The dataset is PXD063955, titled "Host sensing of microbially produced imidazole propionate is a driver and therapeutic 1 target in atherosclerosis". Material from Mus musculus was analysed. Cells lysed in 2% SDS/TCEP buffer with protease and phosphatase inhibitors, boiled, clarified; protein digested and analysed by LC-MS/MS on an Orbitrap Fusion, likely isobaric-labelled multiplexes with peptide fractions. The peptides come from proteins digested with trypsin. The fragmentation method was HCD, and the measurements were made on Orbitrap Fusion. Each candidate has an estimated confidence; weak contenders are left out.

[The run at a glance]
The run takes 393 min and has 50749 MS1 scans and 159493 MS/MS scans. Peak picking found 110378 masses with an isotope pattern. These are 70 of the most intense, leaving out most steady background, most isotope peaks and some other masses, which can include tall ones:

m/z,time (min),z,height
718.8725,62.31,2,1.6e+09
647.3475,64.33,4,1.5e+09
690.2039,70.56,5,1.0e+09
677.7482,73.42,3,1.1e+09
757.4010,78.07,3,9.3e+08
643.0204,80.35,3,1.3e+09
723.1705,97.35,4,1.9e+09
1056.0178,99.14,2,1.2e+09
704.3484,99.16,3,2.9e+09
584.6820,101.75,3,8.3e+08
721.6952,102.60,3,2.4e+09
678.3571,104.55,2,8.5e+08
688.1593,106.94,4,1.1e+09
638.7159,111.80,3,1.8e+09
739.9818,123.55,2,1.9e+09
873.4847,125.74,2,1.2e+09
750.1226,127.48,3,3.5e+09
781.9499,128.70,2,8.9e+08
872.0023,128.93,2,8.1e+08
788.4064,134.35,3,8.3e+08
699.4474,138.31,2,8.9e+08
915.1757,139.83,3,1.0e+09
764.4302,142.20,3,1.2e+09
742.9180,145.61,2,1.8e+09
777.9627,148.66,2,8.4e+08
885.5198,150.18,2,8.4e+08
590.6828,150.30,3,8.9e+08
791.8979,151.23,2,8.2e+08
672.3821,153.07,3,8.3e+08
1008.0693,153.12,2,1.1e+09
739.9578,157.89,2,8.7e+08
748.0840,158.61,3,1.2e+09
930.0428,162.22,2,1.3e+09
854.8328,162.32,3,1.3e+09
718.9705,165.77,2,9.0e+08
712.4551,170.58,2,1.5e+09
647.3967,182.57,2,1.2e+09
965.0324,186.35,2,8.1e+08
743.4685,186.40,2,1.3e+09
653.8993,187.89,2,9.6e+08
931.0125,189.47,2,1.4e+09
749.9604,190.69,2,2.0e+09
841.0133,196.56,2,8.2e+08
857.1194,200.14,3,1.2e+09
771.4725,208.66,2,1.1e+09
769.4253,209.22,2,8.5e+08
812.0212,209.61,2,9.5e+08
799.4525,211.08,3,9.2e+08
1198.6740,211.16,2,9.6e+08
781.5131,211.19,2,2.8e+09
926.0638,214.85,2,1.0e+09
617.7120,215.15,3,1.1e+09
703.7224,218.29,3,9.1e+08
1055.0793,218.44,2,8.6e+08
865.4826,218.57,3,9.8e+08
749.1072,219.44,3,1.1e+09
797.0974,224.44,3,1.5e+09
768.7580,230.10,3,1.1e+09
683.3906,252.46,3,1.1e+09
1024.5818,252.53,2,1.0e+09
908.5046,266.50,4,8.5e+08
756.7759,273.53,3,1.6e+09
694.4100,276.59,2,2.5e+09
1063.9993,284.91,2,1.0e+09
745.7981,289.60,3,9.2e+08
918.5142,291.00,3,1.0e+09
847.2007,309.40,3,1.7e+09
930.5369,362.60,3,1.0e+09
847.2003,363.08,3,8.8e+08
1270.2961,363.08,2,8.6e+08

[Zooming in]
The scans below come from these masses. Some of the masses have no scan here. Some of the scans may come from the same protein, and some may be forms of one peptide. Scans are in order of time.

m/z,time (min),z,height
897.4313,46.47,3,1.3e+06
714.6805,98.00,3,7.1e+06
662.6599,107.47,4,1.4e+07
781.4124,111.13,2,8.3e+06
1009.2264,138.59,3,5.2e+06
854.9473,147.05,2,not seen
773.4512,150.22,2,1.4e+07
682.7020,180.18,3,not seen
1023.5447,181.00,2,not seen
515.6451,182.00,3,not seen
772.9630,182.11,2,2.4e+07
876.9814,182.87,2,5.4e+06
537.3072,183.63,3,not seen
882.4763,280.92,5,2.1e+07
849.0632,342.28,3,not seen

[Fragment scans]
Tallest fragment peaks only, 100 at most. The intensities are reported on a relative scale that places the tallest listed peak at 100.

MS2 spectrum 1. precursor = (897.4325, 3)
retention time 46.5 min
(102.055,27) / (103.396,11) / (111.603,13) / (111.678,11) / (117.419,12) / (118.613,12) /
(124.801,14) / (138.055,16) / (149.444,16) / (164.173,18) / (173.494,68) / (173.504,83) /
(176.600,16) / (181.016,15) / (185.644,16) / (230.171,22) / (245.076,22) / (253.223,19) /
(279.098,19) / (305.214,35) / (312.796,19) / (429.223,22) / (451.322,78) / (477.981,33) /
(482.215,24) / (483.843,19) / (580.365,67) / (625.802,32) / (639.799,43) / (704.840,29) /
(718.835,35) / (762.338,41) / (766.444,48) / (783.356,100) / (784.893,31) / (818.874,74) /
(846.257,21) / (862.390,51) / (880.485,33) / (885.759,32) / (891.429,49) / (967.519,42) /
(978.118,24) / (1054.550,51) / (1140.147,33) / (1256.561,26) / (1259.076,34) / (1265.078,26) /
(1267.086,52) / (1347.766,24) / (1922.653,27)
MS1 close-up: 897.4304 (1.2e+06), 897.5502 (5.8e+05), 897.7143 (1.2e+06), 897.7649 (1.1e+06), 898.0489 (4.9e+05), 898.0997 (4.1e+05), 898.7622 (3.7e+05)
Top candidate: (+304.21)-GDRGEESNESAEASSNWEK(+304.21) (almost certain)
Marked peaks: 102.055 is immonium E, 305.214 is whole tag, 451.322 is y1, 580.365 is y2, 639.799 is b9^2+, 718.835 is b11^2+, 766.444 is y3, 783.356 is b12^2+, 818.874 is b13^2+, 862.390 is b14^2+, 880.485 is y4, 891.429 is precursor-H2O^3+, 967.519 is y5, 1054.550 is y6

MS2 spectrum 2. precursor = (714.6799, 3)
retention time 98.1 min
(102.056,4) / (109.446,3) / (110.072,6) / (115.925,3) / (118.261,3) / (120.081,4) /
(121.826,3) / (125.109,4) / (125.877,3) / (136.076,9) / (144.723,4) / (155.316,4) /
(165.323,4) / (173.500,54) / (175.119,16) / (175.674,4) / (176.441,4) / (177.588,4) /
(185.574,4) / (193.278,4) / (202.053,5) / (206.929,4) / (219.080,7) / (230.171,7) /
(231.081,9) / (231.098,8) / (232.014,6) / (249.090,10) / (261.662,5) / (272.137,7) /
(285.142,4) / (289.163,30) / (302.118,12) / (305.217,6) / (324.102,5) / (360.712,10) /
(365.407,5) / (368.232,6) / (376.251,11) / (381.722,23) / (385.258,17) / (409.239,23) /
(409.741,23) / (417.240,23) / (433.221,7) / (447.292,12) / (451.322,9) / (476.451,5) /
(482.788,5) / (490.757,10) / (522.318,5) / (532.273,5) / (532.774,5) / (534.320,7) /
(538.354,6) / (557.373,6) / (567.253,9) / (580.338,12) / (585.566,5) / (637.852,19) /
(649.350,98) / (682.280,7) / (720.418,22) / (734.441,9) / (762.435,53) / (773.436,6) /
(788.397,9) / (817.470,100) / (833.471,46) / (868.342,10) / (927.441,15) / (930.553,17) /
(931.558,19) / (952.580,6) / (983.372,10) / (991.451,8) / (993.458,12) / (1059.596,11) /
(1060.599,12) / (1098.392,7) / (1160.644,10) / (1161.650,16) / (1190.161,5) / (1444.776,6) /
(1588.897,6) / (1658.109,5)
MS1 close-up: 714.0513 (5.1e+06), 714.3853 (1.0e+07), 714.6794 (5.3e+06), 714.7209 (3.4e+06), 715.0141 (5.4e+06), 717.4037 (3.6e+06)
Top candidate: (+304.21)-IRLEEVDDADDYDNR (almost certain)
Marked peaks: 102.056 is immonium E, 136.076 is immonium Y, 175.119 is y1, 272.137 is y2-NH3, 289.163 is y2, 305.217 is whole tag, 557.373 is b2-NH3, 567.253 is y4, 580.338 is b7^2+, 637.852 is b8^2+, 682.280 is y5, 788.397 is b11^2+, 868.342 is y7, 927.441 is b13^2+, 983.372 is y8, 1098.392 is y9
Another precursor seems to contribute: (+304.21)-AASDIAM(+15.99)TELPPTHPIR, charge 3, m/z 714.05; its peaks: 385.258 is y3, 447.292 is b2, 522.318 is y4, 534.320 is b3, 649.350 is b4, 720.418 is y6, 762.435 is b5, 817.470 is y7, 833.471 is b6, 930.553 is y8, 1059.596 is y9, 1160.644 is y10

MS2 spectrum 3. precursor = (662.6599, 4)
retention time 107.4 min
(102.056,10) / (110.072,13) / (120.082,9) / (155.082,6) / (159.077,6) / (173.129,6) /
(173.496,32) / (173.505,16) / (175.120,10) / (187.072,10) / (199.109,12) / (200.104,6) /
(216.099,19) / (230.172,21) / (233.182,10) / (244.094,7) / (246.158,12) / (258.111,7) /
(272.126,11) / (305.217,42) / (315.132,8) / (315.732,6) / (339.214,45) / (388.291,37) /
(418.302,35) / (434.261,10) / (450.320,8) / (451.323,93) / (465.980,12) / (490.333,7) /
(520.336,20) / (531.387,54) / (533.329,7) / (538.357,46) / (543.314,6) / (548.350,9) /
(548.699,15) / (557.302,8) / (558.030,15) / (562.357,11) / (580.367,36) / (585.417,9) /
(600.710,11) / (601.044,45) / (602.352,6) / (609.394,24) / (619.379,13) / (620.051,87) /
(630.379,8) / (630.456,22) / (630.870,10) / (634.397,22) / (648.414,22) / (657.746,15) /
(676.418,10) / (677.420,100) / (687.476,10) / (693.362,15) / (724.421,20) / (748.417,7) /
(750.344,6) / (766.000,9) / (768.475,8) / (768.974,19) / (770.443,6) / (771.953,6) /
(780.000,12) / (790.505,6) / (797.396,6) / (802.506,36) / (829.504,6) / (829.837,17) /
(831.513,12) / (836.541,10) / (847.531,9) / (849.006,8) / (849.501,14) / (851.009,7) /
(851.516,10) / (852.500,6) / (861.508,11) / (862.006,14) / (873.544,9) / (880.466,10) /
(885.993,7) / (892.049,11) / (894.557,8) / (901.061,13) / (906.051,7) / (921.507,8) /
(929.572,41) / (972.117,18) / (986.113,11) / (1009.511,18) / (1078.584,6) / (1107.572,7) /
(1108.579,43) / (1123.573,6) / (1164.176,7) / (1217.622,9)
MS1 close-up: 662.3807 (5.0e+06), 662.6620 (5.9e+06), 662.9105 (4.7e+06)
Top candidate: (+304.21)-K(+304.21)K(+304.21)PEYLEGLPEK(+304.21) (almost certain)
Marked peaks: 102.056 is immonium E, 305.217 is whole tag, 339.214 is y3^2+, 451.323 is y1, 465.980 is b4^3+, 520.336 is b5^3+, 558.030 is b6^3+, 562.357 is y2-H2O, 580.367 is y2, 585.417 is b2^2+, 601.044 is b7^3+, 620.051 is b8^3+, 657.746 is b9^3+, 677.420 is y3, 780.000 is b5^2+, 790.505 is y4, 836.541 is b6^2+, 847.531 is y5, 892.049 is b7-H2O^2+, 901.061 is b7^2+, 929.572 is b8^2+, 986.113 is b9^2+
Another precursor seems to contribute: (+304.21)-IIVGDATEK(+304.21)GEAQDASK(+304.21), charge 4, m/z 661.88; its peaks: 531.387 is b2, 538.357 is y2, 609.394 is y3, 630.456 is b3, 687.476 is b4, 724.421 is y4, 802.506 is b5, 873.544 is b6

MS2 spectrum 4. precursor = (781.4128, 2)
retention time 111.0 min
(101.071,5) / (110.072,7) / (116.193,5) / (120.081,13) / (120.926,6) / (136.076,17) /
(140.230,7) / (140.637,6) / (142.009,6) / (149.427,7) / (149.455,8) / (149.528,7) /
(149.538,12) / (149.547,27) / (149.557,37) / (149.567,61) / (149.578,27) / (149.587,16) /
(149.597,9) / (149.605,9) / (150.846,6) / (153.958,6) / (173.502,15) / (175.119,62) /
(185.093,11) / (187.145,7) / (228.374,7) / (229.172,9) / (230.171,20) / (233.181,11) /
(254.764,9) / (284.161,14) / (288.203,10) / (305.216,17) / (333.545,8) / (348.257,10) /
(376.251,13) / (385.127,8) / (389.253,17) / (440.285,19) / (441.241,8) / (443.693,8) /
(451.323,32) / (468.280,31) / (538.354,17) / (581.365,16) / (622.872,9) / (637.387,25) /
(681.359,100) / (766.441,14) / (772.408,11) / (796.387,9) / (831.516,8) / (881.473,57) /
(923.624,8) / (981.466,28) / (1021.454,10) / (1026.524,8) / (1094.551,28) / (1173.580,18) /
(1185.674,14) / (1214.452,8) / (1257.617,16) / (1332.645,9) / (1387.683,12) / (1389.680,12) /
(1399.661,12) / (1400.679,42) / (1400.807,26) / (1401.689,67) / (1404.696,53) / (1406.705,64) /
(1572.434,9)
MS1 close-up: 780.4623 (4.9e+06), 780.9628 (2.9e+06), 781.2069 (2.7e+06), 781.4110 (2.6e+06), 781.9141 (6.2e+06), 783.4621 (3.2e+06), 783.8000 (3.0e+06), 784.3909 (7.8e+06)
Top candidate: (+304.21)-YLGQDYETLR (almost certain)
Marked peaks: 101.071 is immonium Q, 136.076 is immonium Y, 175.119 is y1, 288.203 is y2, 305.216 is whole tag, 389.253 is y3, 440.285 is a1, 468.280 is b1, 581.365 is b2, 681.359 is y5, 766.441 is b4, 772.408 is precursor-H2O^2+, 796.387 is y6, 881.473 is b5, 981.466 is y8, 1026.524 is b6-H2O, 1094.551 is y9, 1173.580 is b7

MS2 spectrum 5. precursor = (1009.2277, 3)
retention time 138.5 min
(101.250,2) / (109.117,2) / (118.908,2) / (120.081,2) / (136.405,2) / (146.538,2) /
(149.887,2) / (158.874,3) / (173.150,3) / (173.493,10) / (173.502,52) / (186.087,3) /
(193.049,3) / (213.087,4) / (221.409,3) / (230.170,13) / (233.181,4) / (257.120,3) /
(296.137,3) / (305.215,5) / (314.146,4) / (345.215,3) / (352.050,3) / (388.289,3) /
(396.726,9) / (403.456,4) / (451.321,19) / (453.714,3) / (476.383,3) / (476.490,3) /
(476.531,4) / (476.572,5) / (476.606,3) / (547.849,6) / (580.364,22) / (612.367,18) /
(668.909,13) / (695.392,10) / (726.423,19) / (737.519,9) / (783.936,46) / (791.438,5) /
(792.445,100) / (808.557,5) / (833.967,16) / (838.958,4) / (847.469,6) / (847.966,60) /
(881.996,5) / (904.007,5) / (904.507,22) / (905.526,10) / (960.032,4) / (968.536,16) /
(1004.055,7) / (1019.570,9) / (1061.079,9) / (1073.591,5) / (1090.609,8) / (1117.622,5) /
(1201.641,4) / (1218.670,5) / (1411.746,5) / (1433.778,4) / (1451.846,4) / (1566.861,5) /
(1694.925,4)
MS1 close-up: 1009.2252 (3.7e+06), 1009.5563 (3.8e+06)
Top candidate: (+304.21)-K(+304.21)AGTQELDDQIQANLPDEK(+304.21) (almost certain)
Marked peaks: 186.087 is int. AN, 213.087 is int. PD, 305.215 is whole tag, 314.146 is int. QAN, 396.726 is y4^2+, 451.321 is y1, 547.849 is b5^2+, 580.364 is y2, 612.367 is b6^2+, 668.909 is b7^2+, 695.392 is y3, 726.423 is b8^2+, 737.519 is b1, 783.936 is b9^2+, 792.445 is y4, 808.557 is b2, 838.958 is b10-H2O^2+, 847.966 is b10^2+, 904.507 is b11^2+, 905.526 is y5, 960.032 is b12-NH3^2+, 968.536 is b12^2+, 1004.055 is b13^2+, 1019.570 is y6, 1061.079 is b14^2+, 1073.591 is y7-NH3, 1090.609 is y7, 1117.622 is b15^2+, 1201.641 is y8-NH3, 1218.670 is y8, 1451.846 is b8, 1566.861 is b9, 1694.925 is b10

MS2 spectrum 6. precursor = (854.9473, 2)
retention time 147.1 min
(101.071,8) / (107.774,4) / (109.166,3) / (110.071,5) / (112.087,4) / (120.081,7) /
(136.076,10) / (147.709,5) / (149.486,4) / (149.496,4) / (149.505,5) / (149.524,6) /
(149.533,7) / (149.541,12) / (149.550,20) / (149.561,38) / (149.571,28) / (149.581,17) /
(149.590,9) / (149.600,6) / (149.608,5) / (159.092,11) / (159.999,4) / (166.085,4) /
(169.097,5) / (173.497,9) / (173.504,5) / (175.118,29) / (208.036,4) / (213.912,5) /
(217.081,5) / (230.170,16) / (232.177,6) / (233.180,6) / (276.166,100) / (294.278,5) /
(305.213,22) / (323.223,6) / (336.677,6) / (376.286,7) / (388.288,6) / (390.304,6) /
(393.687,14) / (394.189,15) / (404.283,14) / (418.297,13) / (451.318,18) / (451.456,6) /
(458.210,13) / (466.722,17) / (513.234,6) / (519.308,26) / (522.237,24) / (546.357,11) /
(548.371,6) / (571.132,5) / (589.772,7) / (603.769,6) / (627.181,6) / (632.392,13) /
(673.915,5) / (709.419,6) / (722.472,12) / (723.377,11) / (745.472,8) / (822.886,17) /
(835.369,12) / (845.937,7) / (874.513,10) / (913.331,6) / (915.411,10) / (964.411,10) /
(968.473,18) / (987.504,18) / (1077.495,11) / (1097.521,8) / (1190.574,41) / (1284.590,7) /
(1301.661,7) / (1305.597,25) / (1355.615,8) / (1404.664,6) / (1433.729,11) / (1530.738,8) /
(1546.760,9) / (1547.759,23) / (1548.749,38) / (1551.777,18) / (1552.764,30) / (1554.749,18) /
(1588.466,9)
Top candidate: (+304.21)-VDILENQAMDTR (almost certain)
Marked peaks: 101.071 is immonium Q, 112.087 is immonium R-NH3, 175.118 is y1, 276.166 is y2, 305.213 is whole tag, 376.286 is a1, 404.283 is b1, 519.308 is b2, 522.237 is y4, 632.392 is b3, 745.472 is b4, 835.369 is y7, 845.937 is precursor-H2O^2+, 874.513 is b5, 964.411 is y8, 1077.495 is y9, 1190.574 is y10, 1301.661 is b9-NH3, 1305.597 is y11, 1433.729 is b10

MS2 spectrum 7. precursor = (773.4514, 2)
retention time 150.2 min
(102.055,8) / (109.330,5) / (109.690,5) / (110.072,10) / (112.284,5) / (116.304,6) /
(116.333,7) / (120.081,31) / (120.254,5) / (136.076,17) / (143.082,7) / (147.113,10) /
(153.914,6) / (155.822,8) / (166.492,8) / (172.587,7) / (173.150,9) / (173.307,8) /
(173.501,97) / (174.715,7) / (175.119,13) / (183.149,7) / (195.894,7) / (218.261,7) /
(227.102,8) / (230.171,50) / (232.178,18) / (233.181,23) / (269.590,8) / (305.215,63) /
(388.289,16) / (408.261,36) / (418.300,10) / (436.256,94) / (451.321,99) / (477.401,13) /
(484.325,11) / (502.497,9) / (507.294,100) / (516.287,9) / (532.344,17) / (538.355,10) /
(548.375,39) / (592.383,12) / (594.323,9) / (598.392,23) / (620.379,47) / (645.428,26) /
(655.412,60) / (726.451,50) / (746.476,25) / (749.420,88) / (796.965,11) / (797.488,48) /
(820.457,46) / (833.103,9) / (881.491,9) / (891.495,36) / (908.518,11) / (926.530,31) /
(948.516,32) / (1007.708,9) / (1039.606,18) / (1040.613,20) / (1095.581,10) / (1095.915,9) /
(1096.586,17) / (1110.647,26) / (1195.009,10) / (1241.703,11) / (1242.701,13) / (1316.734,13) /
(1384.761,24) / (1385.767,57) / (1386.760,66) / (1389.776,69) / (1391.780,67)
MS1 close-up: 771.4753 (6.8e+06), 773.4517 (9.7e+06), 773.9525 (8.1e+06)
Top candidate: (+304.21)-MAIEAAGFK(+304.21) (almost certain)
Marked peaks: 102.055 is immonium E, 120.081 is immonium F, 143.082 is int. AA, 305.215 is whole tag, 408.261 is a1, 436.256 is b1, 451.321 is y1, 507.294 is b2, 592.383 is a3, 598.392 is y2, 620.379 is b3, 655.412 is y3, 726.451 is y4, 749.420 is b4, 797.488 is y5, 820.457 is b5, 891.495 is b6, 908.518 is y6-H2O, 926.530 is y6, 948.516 is b7, 1039.606 is y7, 1040.613 is y7 isotope, 1095.581 is b8, 1110.647 is y8

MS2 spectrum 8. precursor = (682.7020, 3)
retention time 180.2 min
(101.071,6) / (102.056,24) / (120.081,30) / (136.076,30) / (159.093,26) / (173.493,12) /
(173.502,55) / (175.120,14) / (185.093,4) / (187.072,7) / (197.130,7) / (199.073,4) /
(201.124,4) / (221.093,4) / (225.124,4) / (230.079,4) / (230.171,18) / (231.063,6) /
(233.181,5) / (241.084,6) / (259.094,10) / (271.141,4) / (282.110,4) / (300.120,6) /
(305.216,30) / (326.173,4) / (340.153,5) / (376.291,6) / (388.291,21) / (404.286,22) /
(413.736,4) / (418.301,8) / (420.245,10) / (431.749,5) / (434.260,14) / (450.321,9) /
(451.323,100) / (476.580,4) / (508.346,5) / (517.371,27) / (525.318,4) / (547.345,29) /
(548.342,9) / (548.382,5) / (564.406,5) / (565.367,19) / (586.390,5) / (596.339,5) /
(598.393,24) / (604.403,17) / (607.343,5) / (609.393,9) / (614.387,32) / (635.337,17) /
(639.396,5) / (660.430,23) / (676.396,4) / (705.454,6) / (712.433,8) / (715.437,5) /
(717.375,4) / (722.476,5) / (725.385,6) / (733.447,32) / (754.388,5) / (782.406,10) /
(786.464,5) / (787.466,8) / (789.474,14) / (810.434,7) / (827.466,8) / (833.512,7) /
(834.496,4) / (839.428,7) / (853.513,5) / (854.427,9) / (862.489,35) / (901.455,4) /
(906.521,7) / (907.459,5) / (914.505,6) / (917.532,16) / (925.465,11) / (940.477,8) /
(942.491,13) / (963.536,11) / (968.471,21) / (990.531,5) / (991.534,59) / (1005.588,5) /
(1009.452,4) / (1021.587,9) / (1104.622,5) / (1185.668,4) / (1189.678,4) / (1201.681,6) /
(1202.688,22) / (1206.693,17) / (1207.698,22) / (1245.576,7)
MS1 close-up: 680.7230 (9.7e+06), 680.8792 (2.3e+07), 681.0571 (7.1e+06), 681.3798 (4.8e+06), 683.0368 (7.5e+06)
Top candidate: (+304.21)-VLSEEEIDDNFK(+304.21) (almost certain)
Marked peaks: 102.056 is immonium E, 120.081 is immonium F, 305.216 is whole tag, 376.291 is a1, 404.286 is b1, 451.323 is y1, 517.371 is b2, 586.390 is b3-H2O, 598.393 is y2, 604.403 is b3, 705.454 is a4, 712.433 is y3, 715.437 is b4-H2O, 733.447 is b4, 810.434 is y4-NH3, 827.466 is y4, 834.496 is a5, 862.489 is b5, 925.465 is y5-NH3, 942.491 is y5, 963.536 is a6, 991.534 is b6, 1104.622 is b7

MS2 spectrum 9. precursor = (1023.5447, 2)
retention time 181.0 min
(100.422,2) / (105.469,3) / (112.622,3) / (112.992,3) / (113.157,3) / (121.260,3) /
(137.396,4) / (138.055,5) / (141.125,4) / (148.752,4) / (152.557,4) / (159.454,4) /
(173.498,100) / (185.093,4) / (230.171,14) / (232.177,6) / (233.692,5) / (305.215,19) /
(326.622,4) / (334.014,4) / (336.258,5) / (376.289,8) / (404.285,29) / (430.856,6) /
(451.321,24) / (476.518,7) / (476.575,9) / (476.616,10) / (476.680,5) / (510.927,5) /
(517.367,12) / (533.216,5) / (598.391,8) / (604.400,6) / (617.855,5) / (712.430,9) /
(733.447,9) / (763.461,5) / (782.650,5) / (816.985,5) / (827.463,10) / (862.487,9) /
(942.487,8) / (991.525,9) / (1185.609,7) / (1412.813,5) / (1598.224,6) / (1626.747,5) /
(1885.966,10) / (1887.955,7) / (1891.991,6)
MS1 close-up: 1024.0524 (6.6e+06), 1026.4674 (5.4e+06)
The same neutral mass as scan 8, at another charge. The peaks in common include scan 8's b4, b5, b6, y1, y2, y3, y4 and y5.
Top candidate: (+304.21)-VLSEEEIDDNFK(+304.21) (almost certain)
Marked peaks: 305.215 is whole tag, 376.289 is a1, 404.285 is b1, 451.321 is y1, 517.367 is b2, 598.391 is y2, 604.400 is b3, 712.430 is y3, 733.447 is b4, 827.463 is y4, 862.487 is b5, 942.487 is y5, 991.525 is b6

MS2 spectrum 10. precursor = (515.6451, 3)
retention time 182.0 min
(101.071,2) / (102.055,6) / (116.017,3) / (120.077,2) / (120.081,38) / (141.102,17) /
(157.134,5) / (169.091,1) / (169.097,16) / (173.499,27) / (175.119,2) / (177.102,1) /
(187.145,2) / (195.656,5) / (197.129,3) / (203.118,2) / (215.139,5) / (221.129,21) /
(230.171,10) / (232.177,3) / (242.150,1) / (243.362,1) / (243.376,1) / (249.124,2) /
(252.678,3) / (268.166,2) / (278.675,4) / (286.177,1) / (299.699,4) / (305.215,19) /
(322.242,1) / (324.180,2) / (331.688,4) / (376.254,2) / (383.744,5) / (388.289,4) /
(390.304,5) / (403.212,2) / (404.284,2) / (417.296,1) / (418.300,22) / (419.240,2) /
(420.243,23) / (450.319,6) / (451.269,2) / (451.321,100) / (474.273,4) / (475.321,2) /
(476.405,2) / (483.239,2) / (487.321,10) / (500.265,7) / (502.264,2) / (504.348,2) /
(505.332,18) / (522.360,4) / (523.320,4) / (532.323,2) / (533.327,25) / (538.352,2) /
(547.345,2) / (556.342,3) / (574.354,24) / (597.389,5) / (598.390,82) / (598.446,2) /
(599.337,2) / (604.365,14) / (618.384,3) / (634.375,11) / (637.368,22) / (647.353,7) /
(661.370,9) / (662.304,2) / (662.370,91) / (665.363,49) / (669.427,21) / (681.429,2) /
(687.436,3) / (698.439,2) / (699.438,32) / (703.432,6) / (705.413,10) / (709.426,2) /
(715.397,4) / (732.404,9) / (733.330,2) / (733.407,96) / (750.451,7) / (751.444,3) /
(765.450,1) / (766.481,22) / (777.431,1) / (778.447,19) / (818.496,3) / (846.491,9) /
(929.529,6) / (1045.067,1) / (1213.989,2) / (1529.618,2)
Top candidate: (+304.21)-DLEAITFK(+304.21) (almost certain)
Marked peaks: 102.055 is immonium E, 120.081 is immonium F, 187.145 is int. IT-CO, 197.129 is int. IT-H2O, 215.139 is int. IT, 221.129 is int. TF-CO, 249.124 is int. TF, 268.166 is int. AIT-H2O, 286.177 is int. AIT, 299.699 is y2^2+, 305.215 is whole tag, 420.243 is b1, 451.321 is y1, 505.332 is a2, 533.327 is b2, 598.390 is y2, 634.375 is a3, 662.370 is b3, 681.429 is y3-H2O, 699.438 is y3, 705.413 is a4, 715.397 is b4-H2O, 733.407 is b4, 818.496 is a5, 846.491 is b5, 929.529 is b6-H2O
Another precursor seems to contribute: (+304.21)-LSC(+57.02)LPAFK(+304.21), charge 3, m/z 515.31; its peaks: 665.363 is b3, 669.427 is y3, 766.481 is y4, 778.447 is b4

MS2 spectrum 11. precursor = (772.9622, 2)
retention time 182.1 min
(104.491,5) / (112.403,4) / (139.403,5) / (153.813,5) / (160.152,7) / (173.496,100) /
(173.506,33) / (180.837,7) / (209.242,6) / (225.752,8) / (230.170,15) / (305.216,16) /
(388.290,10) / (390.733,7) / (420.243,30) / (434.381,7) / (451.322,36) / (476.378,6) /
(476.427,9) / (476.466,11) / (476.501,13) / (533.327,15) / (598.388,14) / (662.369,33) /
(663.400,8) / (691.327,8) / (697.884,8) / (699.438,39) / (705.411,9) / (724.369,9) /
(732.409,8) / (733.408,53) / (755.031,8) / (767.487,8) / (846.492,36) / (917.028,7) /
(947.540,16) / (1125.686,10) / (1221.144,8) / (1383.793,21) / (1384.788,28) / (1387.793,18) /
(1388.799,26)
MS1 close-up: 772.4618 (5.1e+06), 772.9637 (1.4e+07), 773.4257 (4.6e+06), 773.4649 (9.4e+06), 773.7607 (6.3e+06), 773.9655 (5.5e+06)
The same neutral mass as scan 10, at another charge and at about the same time. Shared peaks include that scan's b1, b2, b3, b4, b5, y1, y2 and y3.
Top candidate: (+304.21)-DLEAITFK(+304.21) (almost certain)
Marked peaks: 305.216 is whole tag, 420.243 is b1, 451.322 is y1, 533.327 is b2, 598.388 is y2, 662.369 is b3, 699.438 is y3, 705.411 is a4, 733.408 is b4, 846.492 is b5, 947.540 is b6, 1125.686 is y7

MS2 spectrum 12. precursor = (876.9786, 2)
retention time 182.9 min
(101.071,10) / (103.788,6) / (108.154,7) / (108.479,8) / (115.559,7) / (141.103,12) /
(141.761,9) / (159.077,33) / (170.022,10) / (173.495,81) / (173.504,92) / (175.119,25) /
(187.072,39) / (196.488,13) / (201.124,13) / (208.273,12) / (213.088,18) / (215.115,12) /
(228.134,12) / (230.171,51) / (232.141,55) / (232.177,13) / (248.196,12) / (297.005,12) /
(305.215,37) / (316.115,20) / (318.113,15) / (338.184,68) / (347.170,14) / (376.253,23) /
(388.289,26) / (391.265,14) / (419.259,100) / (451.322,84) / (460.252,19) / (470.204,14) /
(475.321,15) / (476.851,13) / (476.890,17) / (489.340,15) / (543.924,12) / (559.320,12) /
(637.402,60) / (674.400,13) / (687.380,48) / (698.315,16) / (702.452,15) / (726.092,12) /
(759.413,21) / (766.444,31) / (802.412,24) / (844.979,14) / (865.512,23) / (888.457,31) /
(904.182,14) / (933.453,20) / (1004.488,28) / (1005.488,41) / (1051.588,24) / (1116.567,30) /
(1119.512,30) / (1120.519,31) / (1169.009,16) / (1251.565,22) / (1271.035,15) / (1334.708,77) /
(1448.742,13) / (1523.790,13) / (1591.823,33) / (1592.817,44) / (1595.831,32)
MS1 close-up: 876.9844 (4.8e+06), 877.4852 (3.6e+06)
Top candidate: (+304.21)-NPWGEVEWK(+304.21) (almost certain)
Marked peaks: 305.215 is whole tag, 391.265 is a1, 419.259 is b1, 451.322 is y1, 470.204 is int. PWGE, 637.402 is y2, 674.400 is a3, 698.315 is int. PWGEVE, 759.413 is b4, 766.444 is y3, 865.512 is y4, 888.457 is b5, 1051.588 is y6, 1116.567 is b7, 1334.708 is y8

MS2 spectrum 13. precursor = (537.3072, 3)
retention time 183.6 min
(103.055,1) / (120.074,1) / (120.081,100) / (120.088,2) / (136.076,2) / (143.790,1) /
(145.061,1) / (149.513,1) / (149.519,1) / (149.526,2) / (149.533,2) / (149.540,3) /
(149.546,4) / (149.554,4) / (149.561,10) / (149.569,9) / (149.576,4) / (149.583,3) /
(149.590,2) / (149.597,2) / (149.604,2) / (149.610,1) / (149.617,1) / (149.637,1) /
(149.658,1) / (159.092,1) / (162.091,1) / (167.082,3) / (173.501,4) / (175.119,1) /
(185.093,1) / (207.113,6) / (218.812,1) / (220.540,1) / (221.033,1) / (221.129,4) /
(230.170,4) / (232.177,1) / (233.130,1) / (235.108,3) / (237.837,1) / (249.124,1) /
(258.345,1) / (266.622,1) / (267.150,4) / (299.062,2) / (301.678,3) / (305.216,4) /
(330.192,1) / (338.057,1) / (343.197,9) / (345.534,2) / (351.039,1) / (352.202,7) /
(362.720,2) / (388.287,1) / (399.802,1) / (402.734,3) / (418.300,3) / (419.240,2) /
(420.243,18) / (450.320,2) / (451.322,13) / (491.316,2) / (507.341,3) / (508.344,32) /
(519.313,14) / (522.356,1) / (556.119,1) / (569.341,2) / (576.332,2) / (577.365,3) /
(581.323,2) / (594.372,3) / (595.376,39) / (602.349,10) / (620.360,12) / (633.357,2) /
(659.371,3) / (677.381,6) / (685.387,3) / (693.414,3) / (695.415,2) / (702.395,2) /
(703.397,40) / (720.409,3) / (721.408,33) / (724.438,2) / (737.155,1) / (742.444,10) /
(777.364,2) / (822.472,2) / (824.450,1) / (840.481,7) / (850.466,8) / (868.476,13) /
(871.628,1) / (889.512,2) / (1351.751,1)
Top candidate: (+304.21)-DVTTFFSGK(+304.21) (almost certain)
Marked peaks: 120.081 is immonium F, 145.061 is int. SG, 207.113 is int. FS-CO, 221.129 is int. TF-CO, 235.108 is int. FS, 249.124 is int. TF, 305.216 is whole tag, 362.720 is y4-H2O^2+, 420.243 is b1, 451.322 is y1, 491.316 is a2, 508.344 is y2, 519.313 is b2, 577.365 is y3-H2O, 595.376 is y3, 602.349 is b3-H2O, 620.360 is b3, 693.414 is a4, 703.397 is b4-H2O, 721.408 is b4, 724.438 is y4-H2O, 742.444 is y4, 840.481 is a5, 850.466 is b5-H2O, 868.476 is b5, 889.512 is y5

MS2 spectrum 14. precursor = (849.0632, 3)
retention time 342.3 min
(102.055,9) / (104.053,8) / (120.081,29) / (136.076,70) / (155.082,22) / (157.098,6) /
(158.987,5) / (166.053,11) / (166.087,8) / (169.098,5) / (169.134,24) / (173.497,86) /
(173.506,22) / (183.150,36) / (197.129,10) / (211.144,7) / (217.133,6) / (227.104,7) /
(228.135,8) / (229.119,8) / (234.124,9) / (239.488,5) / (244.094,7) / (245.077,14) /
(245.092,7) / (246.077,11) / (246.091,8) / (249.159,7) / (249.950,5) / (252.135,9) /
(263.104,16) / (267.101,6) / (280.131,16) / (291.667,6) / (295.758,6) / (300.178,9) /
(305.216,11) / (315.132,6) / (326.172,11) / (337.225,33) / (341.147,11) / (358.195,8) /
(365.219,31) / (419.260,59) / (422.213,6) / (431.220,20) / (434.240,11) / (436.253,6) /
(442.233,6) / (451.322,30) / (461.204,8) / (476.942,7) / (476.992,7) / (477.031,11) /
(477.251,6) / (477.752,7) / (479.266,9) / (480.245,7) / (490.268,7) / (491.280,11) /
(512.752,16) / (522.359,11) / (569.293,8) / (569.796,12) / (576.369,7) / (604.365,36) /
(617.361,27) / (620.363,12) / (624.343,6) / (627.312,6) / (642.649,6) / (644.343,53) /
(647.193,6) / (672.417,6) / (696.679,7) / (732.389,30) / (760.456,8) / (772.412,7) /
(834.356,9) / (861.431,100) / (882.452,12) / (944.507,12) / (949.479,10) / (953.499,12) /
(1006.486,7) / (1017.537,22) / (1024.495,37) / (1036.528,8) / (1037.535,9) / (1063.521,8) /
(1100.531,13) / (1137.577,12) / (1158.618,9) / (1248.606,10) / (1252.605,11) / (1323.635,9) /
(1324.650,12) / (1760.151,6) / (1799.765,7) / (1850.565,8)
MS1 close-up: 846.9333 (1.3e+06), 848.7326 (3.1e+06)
Top candidate: no reliable match

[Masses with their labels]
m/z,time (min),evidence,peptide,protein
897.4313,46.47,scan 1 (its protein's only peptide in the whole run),(+304.21)-GDRGEESNESAEASSNWEK(+304.21),Smarcad1 (rests on one peptide)
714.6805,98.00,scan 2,(+304.21)-IRLEEVDDADDYDNR,Capn1
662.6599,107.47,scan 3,(+304.21)-K(+304.21)K(+304.21)PEYLEGLPEK(+304.21),Gstm2
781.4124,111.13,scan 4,(+304.21)-YLGQDYETLR,Capn1
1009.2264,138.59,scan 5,(+304.21)-K(+304.21)AGTQELDDQIQANLPDEK(+304.21),Capn1
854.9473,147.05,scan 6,(+304.21)-VDILENQAMDTR,Gstm2
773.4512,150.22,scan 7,(+304.21)-MAIEAAGFK(+304.21),Capn1
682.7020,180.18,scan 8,(+304.21)-VLSEEEIDDNFK(+304.21),Capn1
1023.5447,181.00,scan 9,(+304.21)-VLSEEEIDDNFK(+304.21),Capn1
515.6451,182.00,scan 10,(+304.21)-DLEAITFK(+304.21),Capn1
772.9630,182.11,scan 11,(+304.21)-DLEAITFK(+304.21),Capn1
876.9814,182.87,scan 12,(+304.21)-NPWGEVEWK(+304.21),Capn1
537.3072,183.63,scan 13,(+304.21)-DVTTFFSGK(+304.21),Arfgap1
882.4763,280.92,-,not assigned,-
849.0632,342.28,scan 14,not assigned,-

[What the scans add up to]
- Scans 2, 4, 5, 7, 8, 9, 10, 11 and 12: 7 peptides of Calpain-1 catalytic subunit (Capn1, O35350). These scans cover residues 37-46, 259-266, 296-304, 399-413, 517-547 and 641-649 of its 713 residues.
- Scans 3 and 6: 2 peptides of Glutathione S-transferase Mu 2 (Gstm2, P15626). These scans cover residues 97-108 and 123-134 of its 218 residues.